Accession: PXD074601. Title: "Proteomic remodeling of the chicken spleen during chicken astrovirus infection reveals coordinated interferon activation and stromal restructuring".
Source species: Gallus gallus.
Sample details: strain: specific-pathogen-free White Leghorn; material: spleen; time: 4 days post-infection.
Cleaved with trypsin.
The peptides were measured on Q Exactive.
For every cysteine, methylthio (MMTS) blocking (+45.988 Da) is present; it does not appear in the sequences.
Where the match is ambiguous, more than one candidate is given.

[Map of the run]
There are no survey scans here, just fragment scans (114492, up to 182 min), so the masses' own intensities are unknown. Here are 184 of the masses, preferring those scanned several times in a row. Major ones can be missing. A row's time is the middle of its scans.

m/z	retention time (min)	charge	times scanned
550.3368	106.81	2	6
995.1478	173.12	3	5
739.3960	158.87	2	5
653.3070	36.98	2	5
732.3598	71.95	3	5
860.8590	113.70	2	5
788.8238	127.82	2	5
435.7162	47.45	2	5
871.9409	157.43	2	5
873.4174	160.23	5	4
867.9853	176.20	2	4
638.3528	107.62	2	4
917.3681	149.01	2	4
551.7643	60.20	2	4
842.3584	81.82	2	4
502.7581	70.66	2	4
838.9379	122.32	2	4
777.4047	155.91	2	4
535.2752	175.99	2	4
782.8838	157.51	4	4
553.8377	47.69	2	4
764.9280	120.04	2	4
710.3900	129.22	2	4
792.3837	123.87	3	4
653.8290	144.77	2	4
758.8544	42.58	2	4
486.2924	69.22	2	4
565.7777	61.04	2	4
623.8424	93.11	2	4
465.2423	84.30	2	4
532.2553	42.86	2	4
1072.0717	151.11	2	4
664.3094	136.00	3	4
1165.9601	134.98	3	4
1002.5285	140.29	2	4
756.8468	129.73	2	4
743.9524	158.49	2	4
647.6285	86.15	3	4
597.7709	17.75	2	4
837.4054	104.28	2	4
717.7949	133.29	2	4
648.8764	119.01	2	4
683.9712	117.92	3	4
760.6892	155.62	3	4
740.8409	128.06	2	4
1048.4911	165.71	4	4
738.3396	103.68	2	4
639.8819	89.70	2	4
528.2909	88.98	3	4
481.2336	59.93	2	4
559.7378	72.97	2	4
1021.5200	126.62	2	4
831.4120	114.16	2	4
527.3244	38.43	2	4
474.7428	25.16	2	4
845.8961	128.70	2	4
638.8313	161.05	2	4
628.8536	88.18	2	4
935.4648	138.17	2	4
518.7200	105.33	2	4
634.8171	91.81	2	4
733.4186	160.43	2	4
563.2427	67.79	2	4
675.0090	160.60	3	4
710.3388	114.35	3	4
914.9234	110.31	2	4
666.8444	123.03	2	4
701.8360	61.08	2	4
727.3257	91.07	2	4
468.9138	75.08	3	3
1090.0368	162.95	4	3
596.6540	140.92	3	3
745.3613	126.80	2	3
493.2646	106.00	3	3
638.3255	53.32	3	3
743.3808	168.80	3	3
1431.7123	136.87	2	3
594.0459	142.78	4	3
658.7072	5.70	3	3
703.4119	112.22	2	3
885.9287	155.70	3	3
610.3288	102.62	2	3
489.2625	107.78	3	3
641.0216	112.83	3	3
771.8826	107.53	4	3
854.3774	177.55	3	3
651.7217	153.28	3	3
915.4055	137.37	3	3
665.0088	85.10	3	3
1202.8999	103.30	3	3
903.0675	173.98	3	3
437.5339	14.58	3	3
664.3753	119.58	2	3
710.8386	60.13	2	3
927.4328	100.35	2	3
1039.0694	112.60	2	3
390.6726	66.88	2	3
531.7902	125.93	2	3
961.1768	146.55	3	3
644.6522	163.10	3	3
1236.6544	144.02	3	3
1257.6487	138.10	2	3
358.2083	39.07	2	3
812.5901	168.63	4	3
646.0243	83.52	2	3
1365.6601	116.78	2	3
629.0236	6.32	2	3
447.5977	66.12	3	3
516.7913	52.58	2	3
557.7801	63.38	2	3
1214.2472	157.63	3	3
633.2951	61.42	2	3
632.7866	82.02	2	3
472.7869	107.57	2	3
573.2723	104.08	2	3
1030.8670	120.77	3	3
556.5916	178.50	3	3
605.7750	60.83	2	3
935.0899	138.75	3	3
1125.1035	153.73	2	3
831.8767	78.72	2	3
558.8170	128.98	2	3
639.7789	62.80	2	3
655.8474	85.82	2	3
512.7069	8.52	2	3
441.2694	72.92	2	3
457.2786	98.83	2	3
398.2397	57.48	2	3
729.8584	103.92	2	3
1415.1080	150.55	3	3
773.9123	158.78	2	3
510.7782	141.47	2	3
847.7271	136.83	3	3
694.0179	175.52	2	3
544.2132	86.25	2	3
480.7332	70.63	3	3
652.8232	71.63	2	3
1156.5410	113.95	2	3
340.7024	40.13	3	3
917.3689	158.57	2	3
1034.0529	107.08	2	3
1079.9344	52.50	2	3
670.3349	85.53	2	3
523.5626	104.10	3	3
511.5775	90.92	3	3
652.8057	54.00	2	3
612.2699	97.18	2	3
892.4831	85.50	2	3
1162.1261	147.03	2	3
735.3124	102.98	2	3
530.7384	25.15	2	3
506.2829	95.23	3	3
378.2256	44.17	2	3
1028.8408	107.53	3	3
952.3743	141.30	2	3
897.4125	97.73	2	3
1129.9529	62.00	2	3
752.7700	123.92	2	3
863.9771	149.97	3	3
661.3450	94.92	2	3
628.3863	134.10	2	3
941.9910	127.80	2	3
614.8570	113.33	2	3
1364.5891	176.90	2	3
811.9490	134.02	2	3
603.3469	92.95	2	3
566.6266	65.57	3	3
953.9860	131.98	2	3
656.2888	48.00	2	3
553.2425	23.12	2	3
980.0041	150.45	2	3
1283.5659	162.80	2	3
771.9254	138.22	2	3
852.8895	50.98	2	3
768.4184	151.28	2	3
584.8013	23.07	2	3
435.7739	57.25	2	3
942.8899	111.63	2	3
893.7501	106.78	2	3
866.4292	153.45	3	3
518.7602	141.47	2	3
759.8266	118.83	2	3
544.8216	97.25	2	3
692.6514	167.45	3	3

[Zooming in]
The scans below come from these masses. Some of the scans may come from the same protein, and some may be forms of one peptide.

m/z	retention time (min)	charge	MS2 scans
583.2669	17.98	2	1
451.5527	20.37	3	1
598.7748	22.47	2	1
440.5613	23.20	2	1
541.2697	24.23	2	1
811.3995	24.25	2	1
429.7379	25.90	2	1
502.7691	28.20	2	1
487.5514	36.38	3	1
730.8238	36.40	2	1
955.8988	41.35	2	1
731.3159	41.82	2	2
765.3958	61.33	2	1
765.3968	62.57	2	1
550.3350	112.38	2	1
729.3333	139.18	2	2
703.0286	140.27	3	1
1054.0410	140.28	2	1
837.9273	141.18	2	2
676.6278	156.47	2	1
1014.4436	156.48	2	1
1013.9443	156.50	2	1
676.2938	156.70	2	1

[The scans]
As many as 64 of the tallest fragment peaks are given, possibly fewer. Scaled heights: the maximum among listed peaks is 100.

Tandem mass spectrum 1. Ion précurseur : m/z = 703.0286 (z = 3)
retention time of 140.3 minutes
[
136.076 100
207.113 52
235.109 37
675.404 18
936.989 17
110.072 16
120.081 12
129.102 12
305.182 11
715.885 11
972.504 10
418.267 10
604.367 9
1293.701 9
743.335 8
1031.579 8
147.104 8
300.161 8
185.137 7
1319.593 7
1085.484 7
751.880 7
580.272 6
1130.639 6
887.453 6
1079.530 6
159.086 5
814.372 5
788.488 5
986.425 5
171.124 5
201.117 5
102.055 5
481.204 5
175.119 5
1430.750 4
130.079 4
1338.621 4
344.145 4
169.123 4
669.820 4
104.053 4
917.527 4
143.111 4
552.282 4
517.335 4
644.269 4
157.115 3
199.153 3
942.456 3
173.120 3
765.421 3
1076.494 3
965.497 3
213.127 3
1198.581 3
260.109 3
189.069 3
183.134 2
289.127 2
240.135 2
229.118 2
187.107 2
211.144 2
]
Interpreted peaks:
102.055	immonium E
110.072	immonium H
129.102	y1-H2O
136.076	immonium Y
187.107	int SV
207.113	a2
229.118	int EV
235.109	b2
305.182	y3
344.145	int VDE
418.267	y4
481.204	int DEVH
517.335	y5
604.367	y6
675.404	y7
715.885	y13^2
765.421	y14^2
788.488	y8
814.372	b7
887.453	y16^2
917.527	y9
936.989	y17^2
972.504	y18^2
1031.579	y10
1076.494	b9
1130.639	y11
1293.701	y12
1319.593	b11
1430.750	y13
Proposed peptide: YAVDEVHYVNEIASVLASK
Confidence: near certain

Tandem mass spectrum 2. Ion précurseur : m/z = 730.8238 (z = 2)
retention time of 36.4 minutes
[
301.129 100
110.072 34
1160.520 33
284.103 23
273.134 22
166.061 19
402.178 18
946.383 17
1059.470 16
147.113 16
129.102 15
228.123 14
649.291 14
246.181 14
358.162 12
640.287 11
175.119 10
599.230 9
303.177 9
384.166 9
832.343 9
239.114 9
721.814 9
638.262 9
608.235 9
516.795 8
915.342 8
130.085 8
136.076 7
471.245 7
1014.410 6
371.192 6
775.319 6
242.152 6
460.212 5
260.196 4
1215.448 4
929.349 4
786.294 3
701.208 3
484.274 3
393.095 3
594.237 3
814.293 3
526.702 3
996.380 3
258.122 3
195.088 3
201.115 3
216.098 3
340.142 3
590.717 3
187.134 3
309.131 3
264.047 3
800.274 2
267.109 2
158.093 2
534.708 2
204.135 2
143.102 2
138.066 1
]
Interpreted peaks:
110.072	immonium H
129.102	y1-H2O
130.085	y1-NH3
136.076	immonium Y
147.113	y1
195.088	int GH
239.114	int HT
246.181	y2
264.047	int NC
273.134	a2
301.129	b2
309.131	int NGH
384.166	b3-H2O
402.178	b3
460.212	b8-H2O^2
534.708	b9-H2O^2
599.230	b10-H2O^2
608.235	b10^2
638.262	y5
640.287	y11-H2O^2
649.291	y11^2
721.814	precursor-H2O^2
775.319	y6
832.343	y7
929.349	y8-NH3
946.383	y8
1059.470	y9
1160.520	y10
Proposed peptide: YHTINGHNCEVK
Confidence: near certain

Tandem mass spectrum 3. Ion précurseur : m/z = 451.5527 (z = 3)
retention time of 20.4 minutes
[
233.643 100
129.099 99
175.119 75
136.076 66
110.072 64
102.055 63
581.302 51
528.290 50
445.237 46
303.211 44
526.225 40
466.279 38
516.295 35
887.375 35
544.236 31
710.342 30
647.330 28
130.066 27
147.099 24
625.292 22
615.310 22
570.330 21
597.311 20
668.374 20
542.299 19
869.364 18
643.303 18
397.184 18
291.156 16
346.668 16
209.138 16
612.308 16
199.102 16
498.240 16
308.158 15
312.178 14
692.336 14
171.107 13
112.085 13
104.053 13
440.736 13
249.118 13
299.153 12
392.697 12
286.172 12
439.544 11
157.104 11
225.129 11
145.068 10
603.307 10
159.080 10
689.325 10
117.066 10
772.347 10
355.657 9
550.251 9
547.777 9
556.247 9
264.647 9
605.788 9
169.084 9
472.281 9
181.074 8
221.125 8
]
Interpreted peaks:
102.055	a1
136.076	immonium Y
175.119	y1
225.129	y3-NH3^2
233.643	y3^2
291.156	y4^2
303.211	y2
346.668	y5-H2O^2
397.184	b3-H2O
466.279	y3
526.225	b4-H2O
544.236	b4
547.777	y8^2
581.302	y4
612.308	y9^2
615.310	a5
625.292	b5-H2O
643.303	b5
692.336	y5-H2O
710.342	y5
772.347	b6
869.364	b7-H2O
887.375	b7
Proposed peptide: EEREVEDYKR
Confidence: near certain

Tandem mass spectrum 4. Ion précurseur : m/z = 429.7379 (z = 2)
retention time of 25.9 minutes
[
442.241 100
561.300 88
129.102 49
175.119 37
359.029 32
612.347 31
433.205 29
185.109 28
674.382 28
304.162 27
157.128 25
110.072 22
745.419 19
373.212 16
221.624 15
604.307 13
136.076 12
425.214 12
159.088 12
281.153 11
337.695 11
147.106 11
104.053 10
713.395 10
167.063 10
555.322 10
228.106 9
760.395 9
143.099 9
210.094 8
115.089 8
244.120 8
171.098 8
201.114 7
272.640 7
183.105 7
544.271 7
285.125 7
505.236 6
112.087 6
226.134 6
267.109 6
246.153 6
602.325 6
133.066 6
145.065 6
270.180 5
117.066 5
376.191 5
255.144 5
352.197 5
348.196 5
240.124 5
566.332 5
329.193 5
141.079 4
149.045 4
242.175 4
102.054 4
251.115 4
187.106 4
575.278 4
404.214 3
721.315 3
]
Interpreted peaks:
102.054	immonium E
112.087	immonium R-NH3
175.119	y1
270.180	a3
272.640	y4-NH3^2
281.153	y4^2
304.162	y2
337.695	y5^2
373.212	y6^2
433.205	y3
544.271	y4-NH3
561.300	y4
674.382	y5
745.419	y6
Proposed peptide: [+42.0106]-AAIKEER
Confidence: likely
Could also be: [+42.0106]-AALKEER (long shot)
Leucine and isoleucine cannot be told apart here.

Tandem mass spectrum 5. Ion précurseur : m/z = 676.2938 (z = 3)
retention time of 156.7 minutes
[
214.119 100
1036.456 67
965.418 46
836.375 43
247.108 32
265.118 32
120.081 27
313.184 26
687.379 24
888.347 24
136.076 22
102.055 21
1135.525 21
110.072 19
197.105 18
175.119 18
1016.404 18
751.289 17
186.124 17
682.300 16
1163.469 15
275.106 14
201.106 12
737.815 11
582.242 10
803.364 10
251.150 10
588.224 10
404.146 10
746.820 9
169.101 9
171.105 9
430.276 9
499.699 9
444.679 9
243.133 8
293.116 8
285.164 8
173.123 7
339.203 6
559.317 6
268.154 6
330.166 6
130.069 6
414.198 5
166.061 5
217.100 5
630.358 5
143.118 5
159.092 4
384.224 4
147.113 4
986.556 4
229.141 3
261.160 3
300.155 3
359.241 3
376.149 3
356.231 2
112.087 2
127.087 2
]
Interpreted peaks:
102.055	a1
110.072	immonium H
112.087	immonium R-NH3
120.081	immonium F
136.076	immonium Y
175.119	y1
265.118	a2
293.116	b2
330.166	int LES
376.149	y5^2
404.146	b3-H2O
444.679	y6^2
499.699	y7-H2O^2
582.242	y8^2
588.224	y4
682.300	y10^2
737.815	y11-H2O^2
746.820	y11^2
751.289	y5
803.364	y12^2
888.347	y6
1016.404	y7
1163.469	y8
Proposed peptide: EYELESLFQHYCYTR
Confidence: near certain
Likely co-fragmented peptide: VNVAECGAEALAR (2+), giving b2 214.119, b3 313.184, y3 359.241, b4 384.224, y4 430.276, y5 559.317, y6 630.358, y7 687.379, y8 836.375, y9 965.418, y10 1036.456, y11 1135.525

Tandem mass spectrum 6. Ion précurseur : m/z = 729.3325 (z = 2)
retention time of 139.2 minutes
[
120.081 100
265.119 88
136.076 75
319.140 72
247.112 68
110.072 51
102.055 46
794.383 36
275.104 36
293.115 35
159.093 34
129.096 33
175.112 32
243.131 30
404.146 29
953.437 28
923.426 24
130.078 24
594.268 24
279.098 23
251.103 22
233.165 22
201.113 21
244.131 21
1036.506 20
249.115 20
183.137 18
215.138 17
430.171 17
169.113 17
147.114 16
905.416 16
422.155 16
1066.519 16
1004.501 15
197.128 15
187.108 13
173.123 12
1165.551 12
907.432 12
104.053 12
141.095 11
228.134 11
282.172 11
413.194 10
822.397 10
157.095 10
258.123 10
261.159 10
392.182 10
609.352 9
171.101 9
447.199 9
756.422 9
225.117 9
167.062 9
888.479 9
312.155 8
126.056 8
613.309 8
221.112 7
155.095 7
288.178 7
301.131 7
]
Compared with scan 5, this peptide measures about 569.21 Da lighter. The peaks in common include that scan's b2. Moved by the same mass: scan 5's y6 to 319.140 (y2 here), y7 to 447.199 (y3 here), y8 to 594.268 (y4 here).
Interpreted peaks:
102.055	a1
110.072	immonium H
120.081	immonium F
136.076	immonium Y
233.165	int LF-CO
261.159	int LF
265.119	a2
275.104	b2-H2O
293.115	b2
301.131	y2-H2O
319.140	y2
404.146	b3-H2O
413.194	int FQH
422.155	b3
430.171	y3-NH3
447.199	y3
594.268	y4
794.383	y6
905.416	y7-H2O
923.426	y7
1036.506	y8
1165.551	y9
Proposed peptide: EYELESLFQHY
Confidence: near certain

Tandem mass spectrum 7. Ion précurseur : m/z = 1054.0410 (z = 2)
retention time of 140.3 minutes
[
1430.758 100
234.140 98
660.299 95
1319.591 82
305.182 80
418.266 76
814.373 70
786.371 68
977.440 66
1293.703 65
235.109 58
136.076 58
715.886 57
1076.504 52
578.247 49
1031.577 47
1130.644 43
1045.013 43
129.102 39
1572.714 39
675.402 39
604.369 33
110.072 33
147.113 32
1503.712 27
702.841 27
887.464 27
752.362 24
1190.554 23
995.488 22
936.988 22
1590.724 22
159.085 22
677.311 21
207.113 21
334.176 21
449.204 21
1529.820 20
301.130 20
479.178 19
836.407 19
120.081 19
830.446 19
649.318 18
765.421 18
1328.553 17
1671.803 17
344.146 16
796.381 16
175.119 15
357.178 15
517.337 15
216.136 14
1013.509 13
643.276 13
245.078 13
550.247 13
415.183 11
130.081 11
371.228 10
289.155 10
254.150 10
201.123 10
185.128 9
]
The same neutral mass as scan 1, in a different charge state and at about the same time. The peaks in common include scan 1's y10, y11, y12, y13, y13^2, y14^2, y16^2 and y17^2.
Interpreted peaks:
110.072	immonium H
129.102	y1-H2O
136.076	immonium Y
147.113	y1
185.128	int IA
207.113	a2
216.136	y2-H2O
235.109	b2
245.078	int DE
301.130	int HY
305.182	y3
334.176	b3
344.146	int VDE
357.178	int NEI
371.228	int IASV
415.183	int AVDE
418.266	y4
449.204	b4
517.337	y5
550.247	a5
578.247	b5
604.369	y6
649.318	a6
660.299	b11^2
675.402	y7
677.311	b6
715.886	y13^2
752.362	b13^2
765.421	y14^2
814.373	b7
836.407	b15-H2O^2
887.464	y16^2
936.988	y17^2
977.440	b8
1031.577	y10
1076.504	b9
1130.644	y11
1190.554	b10
1293.703	y12
1319.591	b11
1430.758	y13
1503.712	b13
1529.820	y14
1572.714	b14-H2O
1590.724	b14
1671.803	b15-H2O
Proposed peptide: YAVDEVHYVNEIASVLASK
Confidence: near certain

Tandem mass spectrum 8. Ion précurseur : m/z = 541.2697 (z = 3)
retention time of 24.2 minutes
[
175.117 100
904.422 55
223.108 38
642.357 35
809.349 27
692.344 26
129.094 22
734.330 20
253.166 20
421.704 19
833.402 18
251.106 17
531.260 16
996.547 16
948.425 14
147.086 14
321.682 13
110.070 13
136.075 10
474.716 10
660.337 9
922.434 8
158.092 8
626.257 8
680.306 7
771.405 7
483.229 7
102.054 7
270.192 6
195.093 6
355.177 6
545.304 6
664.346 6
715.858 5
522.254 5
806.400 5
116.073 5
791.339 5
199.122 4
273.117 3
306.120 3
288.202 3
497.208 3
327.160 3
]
Interpreted peaks:
102.054	immonium E
110.070	immonium H
158.092	y1-NH3
175.117	y1
270.192	y2-H2O
273.117	int SQG
288.202	y2
321.682	y5^2
497.208	b5
545.304	y4
626.257	b6
642.357	y5
660.337	y11^2
715.858	y12-NH3^2
771.405	y6
996.547	y8
Proposed peptide: SSQGHEPKEPEQLR
Confidence: near certain

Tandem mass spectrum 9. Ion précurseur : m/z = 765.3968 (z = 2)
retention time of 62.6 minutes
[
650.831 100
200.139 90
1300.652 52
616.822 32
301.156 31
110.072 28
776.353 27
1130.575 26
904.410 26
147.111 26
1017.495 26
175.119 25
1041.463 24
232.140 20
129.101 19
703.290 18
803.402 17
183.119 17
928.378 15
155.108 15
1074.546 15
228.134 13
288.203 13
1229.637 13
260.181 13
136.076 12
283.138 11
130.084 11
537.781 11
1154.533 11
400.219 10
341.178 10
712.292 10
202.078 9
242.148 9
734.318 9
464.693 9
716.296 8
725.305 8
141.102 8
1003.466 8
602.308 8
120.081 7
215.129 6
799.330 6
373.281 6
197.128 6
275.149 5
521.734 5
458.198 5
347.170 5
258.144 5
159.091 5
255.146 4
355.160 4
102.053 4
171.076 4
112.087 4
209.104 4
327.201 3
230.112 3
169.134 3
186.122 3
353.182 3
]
Interpreted peaks:
112.087	immonium R-NH3
175.119	y1
202.078	b2
283.138	b3-H2O
301.156	b3
400.219	b4
776.353	y7
904.410	y8
1017.495	y9
1130.575	y10
1229.637	y11
Proposed peptide: NSVVLLQGGEETQR
Confidence: near certain

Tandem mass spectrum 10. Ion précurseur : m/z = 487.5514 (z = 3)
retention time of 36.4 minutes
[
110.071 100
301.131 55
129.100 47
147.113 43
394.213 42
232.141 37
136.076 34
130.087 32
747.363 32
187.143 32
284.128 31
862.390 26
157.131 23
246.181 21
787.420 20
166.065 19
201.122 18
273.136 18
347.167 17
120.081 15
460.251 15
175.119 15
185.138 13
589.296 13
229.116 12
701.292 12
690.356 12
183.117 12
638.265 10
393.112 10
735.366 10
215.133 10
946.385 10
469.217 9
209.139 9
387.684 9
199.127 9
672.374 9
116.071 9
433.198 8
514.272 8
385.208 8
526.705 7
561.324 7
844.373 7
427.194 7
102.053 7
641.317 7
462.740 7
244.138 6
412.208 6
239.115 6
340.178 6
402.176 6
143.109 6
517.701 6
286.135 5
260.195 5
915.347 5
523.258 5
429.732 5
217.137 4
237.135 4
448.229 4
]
Same neutral mass as scan 2, at another charge and at about the same time. Shared peaks include scan 2's b2, b3, y1, y2, y5 and y8.
Interpreted peaks:
110.071	immonium H
130.087	y1-NH3
136.076	immonium Y
147.113	y1
246.181	y2
273.136	a2
301.131	b2
402.176	b3
433.198	y11^3
469.217	b8^2
638.265	y5
946.385	y8
Proposed peptide: YHTINGHNCEVK
Confidence: near certain

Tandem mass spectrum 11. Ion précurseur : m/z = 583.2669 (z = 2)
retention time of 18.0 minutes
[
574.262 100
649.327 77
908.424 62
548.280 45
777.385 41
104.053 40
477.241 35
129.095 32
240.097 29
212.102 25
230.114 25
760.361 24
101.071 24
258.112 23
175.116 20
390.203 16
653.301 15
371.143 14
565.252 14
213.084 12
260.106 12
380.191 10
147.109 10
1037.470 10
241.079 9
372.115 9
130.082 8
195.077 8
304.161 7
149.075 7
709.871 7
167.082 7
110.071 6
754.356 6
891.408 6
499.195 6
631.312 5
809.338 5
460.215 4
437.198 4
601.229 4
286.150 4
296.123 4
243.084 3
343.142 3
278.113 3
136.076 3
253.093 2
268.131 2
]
Interpreted peaks:
101.071	a1
104.053	immonium M
175.116	y1
230.114	a2
240.097	b2-H2O
241.079	b2-NH3
258.112	b2
260.106	int MQ
286.150	y2-NH3
371.143	b3-H2O
380.191	y7-H2O^2
460.215	y4-NH3
477.241	y4
499.195	b4-H2O
548.280	y5
574.262	precursor-H2O^2
601.229	b5-NH3
631.312	y6-H2O
649.327	y6
760.361	y7-NH3
777.385	y7
891.408	y8-NH3
908.424	y8
1037.470	y9
Proposed peptide: QEMQTASSQR
Confidence: near certain

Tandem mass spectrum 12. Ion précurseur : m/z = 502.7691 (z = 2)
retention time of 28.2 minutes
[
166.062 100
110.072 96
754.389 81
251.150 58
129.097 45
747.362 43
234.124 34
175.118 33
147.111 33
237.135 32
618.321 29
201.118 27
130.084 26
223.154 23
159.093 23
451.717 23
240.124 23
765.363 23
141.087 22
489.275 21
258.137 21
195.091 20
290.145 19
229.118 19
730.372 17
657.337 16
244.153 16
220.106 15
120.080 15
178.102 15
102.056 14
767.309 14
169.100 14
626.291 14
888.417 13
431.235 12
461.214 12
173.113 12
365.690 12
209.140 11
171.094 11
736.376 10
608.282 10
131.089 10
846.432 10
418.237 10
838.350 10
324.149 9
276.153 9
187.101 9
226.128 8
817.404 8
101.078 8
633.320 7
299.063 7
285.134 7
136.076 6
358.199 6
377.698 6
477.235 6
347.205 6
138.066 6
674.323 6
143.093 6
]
Interpreted peaks:
102.056	immonium E
110.072	immonium H
120.080	immonium F
130.084	y1-NH3
147.111	y1
223.154	a2
251.150	b2
377.698	y6^2
461.214	int HPPE
608.282	int PPEHF
657.337	y5
736.376	y6-H2O
754.389	y6
Proposed peptide: IHPPEHFK
Confidence: near certain

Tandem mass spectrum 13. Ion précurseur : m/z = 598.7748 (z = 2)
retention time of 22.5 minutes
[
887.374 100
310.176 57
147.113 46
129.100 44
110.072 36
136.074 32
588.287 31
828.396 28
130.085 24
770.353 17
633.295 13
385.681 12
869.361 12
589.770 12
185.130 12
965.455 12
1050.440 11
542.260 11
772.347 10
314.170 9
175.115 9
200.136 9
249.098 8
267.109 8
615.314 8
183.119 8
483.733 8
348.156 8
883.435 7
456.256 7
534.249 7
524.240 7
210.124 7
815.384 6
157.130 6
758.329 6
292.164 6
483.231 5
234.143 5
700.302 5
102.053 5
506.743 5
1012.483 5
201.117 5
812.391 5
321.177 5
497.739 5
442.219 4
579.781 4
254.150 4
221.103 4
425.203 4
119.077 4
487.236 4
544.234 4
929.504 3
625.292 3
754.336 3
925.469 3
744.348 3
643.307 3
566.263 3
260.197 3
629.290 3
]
Against scan 3, the neutral mass is about 156.10 Da lighter. Shared peaks include that scan's b4, b5, b6 and b7. Shifted by that mass, divided by the ion's charge: that scan's y2 to 147.113 (y1 here), y3 to 310.176 (y2 here), y4 to 425.203 (y3 here), y9^2 to 534.249 (y8^2 here).
Interpreted peaks:
102.053	a1
130.085	y1-NH3
136.074	immonium Y
147.113	y1
292.164	y2-H2O
310.176	y2
425.203	y3
534.249	y8^2
544.234	b4
589.770	precursor-H2O^2
615.314	a5
625.292	b5-H2O
643.307	b5
744.348	a6
754.336	b6-H2O
772.347	b6
869.361	b7-H2O
887.374	b7
1050.440	b8
Proposed peptide: EEREVEDYK
Confidence: near certain
Likely co-fragmented peptide: LAELHNQSER (2+), giving b2 185.130, b3 314.170, y5 633.295, y6 770.353, y7 883.435, y8 1012.483

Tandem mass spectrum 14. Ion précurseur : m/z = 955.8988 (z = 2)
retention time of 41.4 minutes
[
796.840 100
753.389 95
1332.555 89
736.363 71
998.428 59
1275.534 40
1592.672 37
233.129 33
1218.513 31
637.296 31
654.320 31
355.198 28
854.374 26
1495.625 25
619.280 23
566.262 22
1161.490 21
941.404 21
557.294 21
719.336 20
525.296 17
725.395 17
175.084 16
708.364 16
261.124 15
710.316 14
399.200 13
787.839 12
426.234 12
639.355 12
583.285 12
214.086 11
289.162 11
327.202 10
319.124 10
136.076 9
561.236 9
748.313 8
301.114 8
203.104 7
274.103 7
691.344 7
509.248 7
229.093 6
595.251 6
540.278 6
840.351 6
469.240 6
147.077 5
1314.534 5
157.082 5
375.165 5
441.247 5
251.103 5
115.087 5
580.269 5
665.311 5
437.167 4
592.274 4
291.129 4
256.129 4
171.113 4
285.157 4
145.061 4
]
Interpreted peaks:
136.076	immonium Y
145.061	int SG
147.077	a2
233.129	int PY-CO
261.124	int PY
289.162	y3
291.129	a4
301.114	b4-H2O
319.124	b4
375.165	int PYGG
509.248	y5
566.262	y6
595.251	int PYGGGY
710.316	y8
748.313	y17^2
787.839	y18-H2O^2
796.840	y18^2
840.351	y19^2
854.374	y10
941.404	y11
998.428	y12
1161.490	y13
1218.513	y14
1275.534	y15
1314.534	y16-H2O
1332.555	y16
1495.625	y17
1592.672	y18
Proposed peptide: SSGSPYGGGYGSGSGSGGYGGR
Confidence: near certain

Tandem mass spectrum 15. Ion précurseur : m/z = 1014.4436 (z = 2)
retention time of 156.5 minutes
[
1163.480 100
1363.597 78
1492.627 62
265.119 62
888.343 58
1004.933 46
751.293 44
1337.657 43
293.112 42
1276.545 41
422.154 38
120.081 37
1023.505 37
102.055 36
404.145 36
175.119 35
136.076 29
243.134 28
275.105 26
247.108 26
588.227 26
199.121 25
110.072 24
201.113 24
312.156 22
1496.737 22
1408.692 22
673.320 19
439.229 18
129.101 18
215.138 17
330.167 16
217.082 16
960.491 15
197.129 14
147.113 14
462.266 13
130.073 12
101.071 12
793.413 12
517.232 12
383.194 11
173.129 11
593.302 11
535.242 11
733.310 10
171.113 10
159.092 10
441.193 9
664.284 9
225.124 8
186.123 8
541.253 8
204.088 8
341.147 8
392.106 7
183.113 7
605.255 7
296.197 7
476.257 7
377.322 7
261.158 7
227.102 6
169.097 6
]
Interpreted peaks:
101.071	immonium Q
102.055	a1
110.072	immonium H
120.081	immonium F
136.076	immonium Y
175.119	y1
215.138	int EL-CO
217.082	int ES
225.124	int EL-H2O
243.134	int EL
261.158	int LF
265.119	a2
275.105	b2-H2O
293.112	b2
312.156	int LES-H2O
330.167	int LES
404.145	b3-H2O
422.154	b3
439.229	y3
517.232	b4-H2O
535.242	b4
588.227	y4
664.284	b5
733.310	b6-H2O
751.293	y5
888.343	y6
1004.933	precursor-H2O^2
1163.480	y8
1276.545	y9
1363.597	y10
1492.627	y11
Proposed peptide: EYELESLFQHYCYTR at M+1
Confidence: near certain

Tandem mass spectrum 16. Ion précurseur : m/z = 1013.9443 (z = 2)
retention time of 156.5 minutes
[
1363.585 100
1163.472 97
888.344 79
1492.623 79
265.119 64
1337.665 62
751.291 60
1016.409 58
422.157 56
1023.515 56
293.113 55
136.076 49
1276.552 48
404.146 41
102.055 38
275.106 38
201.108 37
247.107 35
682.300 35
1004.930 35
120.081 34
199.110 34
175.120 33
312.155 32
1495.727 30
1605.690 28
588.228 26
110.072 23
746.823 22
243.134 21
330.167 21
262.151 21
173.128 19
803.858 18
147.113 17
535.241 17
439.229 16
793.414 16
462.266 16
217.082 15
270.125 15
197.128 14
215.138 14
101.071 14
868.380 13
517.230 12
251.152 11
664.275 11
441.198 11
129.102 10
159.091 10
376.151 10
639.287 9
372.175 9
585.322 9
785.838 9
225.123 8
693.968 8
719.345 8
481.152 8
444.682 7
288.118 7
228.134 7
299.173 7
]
The same neutral mass as scan 5, at another charge and at about the same time. The peaks in common include that scan's y1, y4, y5, y6, y7, y8, y10^2 and y11^2.
Interpreted peaks:
101.071	immonium Q
102.055	a1
110.072	immonium H
120.081	immonium F
136.076	immonium Y
175.120	y1
215.138	int EL-CO
217.082	int ES
225.123	int EL-H2O
243.134	int EL
265.119	a2
275.106	b2-H2O
293.113	b2
312.155	int LES-H2O
330.167	int LES
372.175	int ELE
404.146	b3-H2O
422.157	b3
439.229	y3
517.230	b4-H2O
535.241	b4
588.228	y4
664.275	b5
682.300	y10^2
746.823	y11^2
751.291	y5
888.344	y6
1004.930	precursor-H2O^2
1016.409	y7
1163.472	y8
1276.552	y9
1363.585	y10
1492.623	y11
1605.690	y12
Proposed peptide: EYELESLFQHYCYTR
Confidence: very likely

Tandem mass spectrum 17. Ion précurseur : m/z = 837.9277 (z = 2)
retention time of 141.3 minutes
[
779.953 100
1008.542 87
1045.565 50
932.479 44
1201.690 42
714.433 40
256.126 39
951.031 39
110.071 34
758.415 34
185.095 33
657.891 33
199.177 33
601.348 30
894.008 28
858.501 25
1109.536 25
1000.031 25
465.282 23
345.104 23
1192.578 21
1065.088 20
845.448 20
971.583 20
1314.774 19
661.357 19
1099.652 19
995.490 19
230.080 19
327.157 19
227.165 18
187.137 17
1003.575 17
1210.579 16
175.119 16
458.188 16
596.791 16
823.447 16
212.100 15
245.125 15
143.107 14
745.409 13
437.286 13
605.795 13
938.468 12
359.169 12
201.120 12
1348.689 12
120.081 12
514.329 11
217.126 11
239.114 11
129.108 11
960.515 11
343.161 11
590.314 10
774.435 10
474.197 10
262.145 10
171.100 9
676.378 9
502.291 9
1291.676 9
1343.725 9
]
Interpreted peaks:
120.081	immonium F
185.095	b2
256.126	b3
661.357	y6
774.435	y7
960.515	y8
1291.676	y11
1348.689	y12
Proposed peptide: [+42.0106]-AAAAGPSFWLGNETLK
Confidence: very likely
Likely co-fragmented peptide: GLGTDEGAIIEVLTQR (2+), giving y1 175.119, y7 858.501, y8 971.583, y10 1099.652, y12 1343.725

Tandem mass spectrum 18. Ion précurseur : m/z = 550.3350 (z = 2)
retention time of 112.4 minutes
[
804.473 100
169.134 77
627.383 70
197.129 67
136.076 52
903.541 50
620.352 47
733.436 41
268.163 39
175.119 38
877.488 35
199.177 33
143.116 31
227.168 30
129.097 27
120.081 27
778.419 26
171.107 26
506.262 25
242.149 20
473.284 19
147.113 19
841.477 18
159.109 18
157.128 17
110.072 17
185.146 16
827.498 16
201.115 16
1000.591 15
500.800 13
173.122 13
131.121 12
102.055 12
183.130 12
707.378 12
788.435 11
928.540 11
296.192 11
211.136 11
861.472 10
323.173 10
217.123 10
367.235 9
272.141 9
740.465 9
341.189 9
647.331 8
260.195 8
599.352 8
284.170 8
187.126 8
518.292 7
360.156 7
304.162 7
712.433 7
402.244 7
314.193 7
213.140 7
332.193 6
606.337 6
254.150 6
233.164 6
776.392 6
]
Interpreted peaks:
120.081	immonium F
169.134	a2
175.119	y1
197.129	b2
367.235	b4
402.244	y3
473.284	y4
500.800	y9^2
599.352	int PVALFA
620.352	y5
627.383	b6
733.436	y6
804.473	y7
903.541	y8
1000.591	y9
Proposed peptide: VPVALFALNR
Confidence: near certain

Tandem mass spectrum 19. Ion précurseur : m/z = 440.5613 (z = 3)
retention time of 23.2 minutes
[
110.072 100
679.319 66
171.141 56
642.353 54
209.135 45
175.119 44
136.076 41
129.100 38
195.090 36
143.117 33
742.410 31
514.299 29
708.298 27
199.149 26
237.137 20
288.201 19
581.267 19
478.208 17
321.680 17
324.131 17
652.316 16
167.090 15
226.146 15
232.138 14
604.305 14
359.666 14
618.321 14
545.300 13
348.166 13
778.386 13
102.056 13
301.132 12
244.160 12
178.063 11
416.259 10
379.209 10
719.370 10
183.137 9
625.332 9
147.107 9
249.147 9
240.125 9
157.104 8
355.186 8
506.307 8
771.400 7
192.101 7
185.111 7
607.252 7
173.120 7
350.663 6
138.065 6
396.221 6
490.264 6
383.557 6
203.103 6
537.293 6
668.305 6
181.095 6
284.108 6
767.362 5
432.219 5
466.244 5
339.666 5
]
Compared with scan 8, this peptide measures about 302.13 Da lighter. Shared peaks include scan 8's y1, y2, y4, y5, y5^2 and y6. Moved by the same mass: scan 8's b6 to 324.131 (b3 here).
Interpreted peaks:
102.056	immonium E
110.072	immonium H
167.090	a2
175.119	y1
195.090	b2
288.201	y2
321.680	y5^2
324.131	b3
339.666	b6^2
416.259	y3
490.264	y8-NH3^2
545.300	y4
625.332	y5-NH3
642.353	y5
771.400	y6
Proposed peptide: GHEPKEPEQLR
Confidence: near certain

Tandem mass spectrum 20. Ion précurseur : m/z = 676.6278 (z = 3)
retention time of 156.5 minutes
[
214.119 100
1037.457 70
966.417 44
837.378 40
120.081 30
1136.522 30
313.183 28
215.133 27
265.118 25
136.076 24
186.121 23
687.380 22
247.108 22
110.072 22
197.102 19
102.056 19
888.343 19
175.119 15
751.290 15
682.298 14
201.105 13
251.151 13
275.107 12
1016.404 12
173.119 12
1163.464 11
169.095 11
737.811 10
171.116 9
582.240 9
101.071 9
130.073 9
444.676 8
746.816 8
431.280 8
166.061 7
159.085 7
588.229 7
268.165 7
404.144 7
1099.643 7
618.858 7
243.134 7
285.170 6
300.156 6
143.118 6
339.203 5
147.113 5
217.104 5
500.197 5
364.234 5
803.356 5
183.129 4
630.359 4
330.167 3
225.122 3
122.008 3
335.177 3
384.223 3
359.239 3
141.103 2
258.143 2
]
Interpreted peaks:
101.071	immonium Q
102.056	a1
110.072	immonium H
120.081	immonium F
130.073	y2-NH3^2
136.076	immonium Y
175.119	y1
265.118	a2
275.107	b2-H2O
330.167	int LES
404.144	b3-H2O
444.676	y6^2
500.197	y7-NH3^2
582.240	y8^2
588.229	y4
682.298	y10^2
737.811	y11-H2O^2
746.816	y11^2
751.290	y5
803.356	y12^2
888.343	y6
1016.404	y7
1163.464	y8
Proposed peptide: EYELESLFQHYCYTR at M+1
Confidence: near certain

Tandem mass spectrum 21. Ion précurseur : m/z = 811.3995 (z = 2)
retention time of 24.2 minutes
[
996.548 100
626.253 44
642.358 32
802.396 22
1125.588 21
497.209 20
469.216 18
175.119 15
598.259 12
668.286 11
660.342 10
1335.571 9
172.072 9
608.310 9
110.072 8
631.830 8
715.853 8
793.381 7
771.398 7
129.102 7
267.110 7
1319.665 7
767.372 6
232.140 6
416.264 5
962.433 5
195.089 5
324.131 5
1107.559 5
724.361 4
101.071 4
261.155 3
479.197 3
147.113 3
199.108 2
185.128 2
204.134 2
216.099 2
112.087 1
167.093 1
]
Same neutral mass as scan 8, at another charge and at about the same time. Recurring here: that scan's b5, b6, y1, y5, y6, y8 and y11^2.
Interpreted peaks:
101.071	immonium Q
110.072	immonium H
112.087	immonium R-NH3
167.093	int GH-CO
175.119	y1
195.089	int GH
216.099	int SQ
267.110	int HE
324.131	int GHE
416.264	y3
469.216	a5
479.197	b5-H2O
497.209	b5
598.259	a6
626.253	b6
631.830	y10^2
642.358	y5
660.342	y11^2
715.853	y12-NH3^2
724.361	y12^2
771.398	y6
802.396	precursor-H2O^2
962.433	b9-H2O
996.548	y8
1125.588	y9
1319.665	y11
Proposed peptide: SSQGHEPKEPEQLR
Confidence: near certain

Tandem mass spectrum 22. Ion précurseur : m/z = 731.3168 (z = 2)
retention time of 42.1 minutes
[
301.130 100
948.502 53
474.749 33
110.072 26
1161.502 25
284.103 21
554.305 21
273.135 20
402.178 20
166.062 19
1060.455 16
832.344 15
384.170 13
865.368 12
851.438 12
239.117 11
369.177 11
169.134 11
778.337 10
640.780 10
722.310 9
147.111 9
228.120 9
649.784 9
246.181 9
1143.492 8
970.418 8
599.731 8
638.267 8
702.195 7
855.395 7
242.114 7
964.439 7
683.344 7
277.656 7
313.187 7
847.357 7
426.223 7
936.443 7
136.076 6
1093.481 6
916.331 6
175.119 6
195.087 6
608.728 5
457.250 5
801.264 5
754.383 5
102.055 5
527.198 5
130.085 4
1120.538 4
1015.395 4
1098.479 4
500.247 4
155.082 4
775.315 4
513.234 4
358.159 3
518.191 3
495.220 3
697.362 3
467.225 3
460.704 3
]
Compared with scan 2, the neutral mass is about 0.99 Da heavier. Shared peaks include that scan's b2, b3, y1, y2, y5, y6 and y7. Moved by the same mass, divided by the ion's charge: scan 2's b10^2 to 608.728, y9 to 1060.455, y10 to 1161.502, y11^2 to 649.784.
Interpreted peaks:
102.055	immonium E
110.072	immonium H
130.085	y1-NH3
136.076	immonium Y
147.111	y1
195.087	int GH
246.181	y2
273.135	a2
301.130	b2
384.170	b3-H2O
402.178	b3
460.704	b8-H2O^2
467.225	int HTIN[+0.9840]
608.728	b10^2
638.267	y5
640.780	y11-H2O^2
649.784	y11^2
722.310	precursor-H2O^2
775.315	y6
832.344	y7
1060.455	y9
1143.492	y10-H2O
1161.502	y10
Proposed peptide: YHTIN[+0.9840]GHNCEVK
Confidence: near certain

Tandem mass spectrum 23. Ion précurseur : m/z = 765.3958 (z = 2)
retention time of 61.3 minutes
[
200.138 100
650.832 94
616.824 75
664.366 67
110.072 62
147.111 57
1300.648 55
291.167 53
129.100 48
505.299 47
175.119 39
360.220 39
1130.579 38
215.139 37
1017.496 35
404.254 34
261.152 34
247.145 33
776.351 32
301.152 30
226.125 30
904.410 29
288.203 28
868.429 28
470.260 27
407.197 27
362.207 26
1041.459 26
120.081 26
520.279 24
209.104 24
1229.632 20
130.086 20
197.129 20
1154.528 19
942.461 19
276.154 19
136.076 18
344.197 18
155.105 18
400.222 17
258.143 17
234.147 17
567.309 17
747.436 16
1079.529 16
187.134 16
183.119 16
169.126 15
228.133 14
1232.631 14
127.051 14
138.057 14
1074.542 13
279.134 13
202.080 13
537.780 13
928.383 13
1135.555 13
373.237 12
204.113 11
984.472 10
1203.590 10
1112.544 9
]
Same precursor as scan 9. Shared peaks include that scan's b3, b4, y1, y7, y8, y9, y10 and y11.
Interpreted peaks:
175.119	y1
202.080	b2
301.152	b3
400.222	b4
776.351	y7
904.410	y8
1017.496	y9
1130.579	y10
1229.632	y11
Proposed peptide: NSVVLLQGGEETQR
Confidence: very likely

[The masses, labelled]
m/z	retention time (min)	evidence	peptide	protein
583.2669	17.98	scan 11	QEMQTASSQR	HNRNPA3
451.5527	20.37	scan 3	EEREVEDYKR	HNRNPA3
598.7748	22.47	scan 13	EEREVEDYK	HNRNPA3
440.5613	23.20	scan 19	GHEPKEPEQLR	HNRNPA3
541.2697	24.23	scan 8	SSQGHEPKEPEQLR	HNRNPA3
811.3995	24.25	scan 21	SSQGHEPKEPEQLR	HNRNPA3
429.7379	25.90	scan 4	[+42.0106]-AAIKEER (I or L uncertain)	HNRNPA3
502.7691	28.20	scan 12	IHPPEHFK	PEPD
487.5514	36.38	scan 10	YHTINGHNCEVK	HNRNPA3
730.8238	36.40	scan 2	YHTINGHNCEVK	HNRNPA3
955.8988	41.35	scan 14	SSGSPYGGGYGSGSGSGGYGGR	HNRNPA3
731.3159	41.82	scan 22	YHTIN[+0.9840]GHNCEVK	HNRNPA3
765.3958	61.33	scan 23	NSVVLLQGGEETQR	PEPD
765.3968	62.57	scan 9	NSVVLLQGGEETQR	PEPD
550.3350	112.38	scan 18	VPVALFALNR	PEPD
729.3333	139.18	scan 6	EYELESLFQHY	PEPD
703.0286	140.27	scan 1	YAVDEVHYVNEIASVLASK	PEPD
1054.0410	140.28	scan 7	YAVDEVHYVNEIASVLASK	PEPD
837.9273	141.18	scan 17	[+42.0106]-AAAAGPSFWLGNETLK	PEPD
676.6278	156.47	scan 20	EYELESLFQHYCYTR at M+1	PEPD
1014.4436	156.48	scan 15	EYELESLFQHYCYTR at M+1	PEPD
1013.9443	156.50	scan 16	EYELESLFQHYCYTR	PEPD
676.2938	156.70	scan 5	EYELESLFQHYCYTR	PEPD

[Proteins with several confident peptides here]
- Scans 1, 5, 6, 7, 9, 12, 15, 16, 17, 18, 20 and 23: 7 peptides of Xaa-Pro dipeptidase (PEPD, A0A8V1A490). These scans cover residues 265-290, 306-319, 374-381, 384-402 and 482-496 of its 760 residues.
- Scans 2, 3, 4, 8, 10, 11, 13, 14, 19, 21 and 22: 8 peptides of Heterogeneous nuclear ribonucleoprotein A3 (HNRNPA3, A0A8V0ZQZ3). These scans cover residues 2-15, 20-33, 186-197, 203-212 and 360-381 of its 383 residues.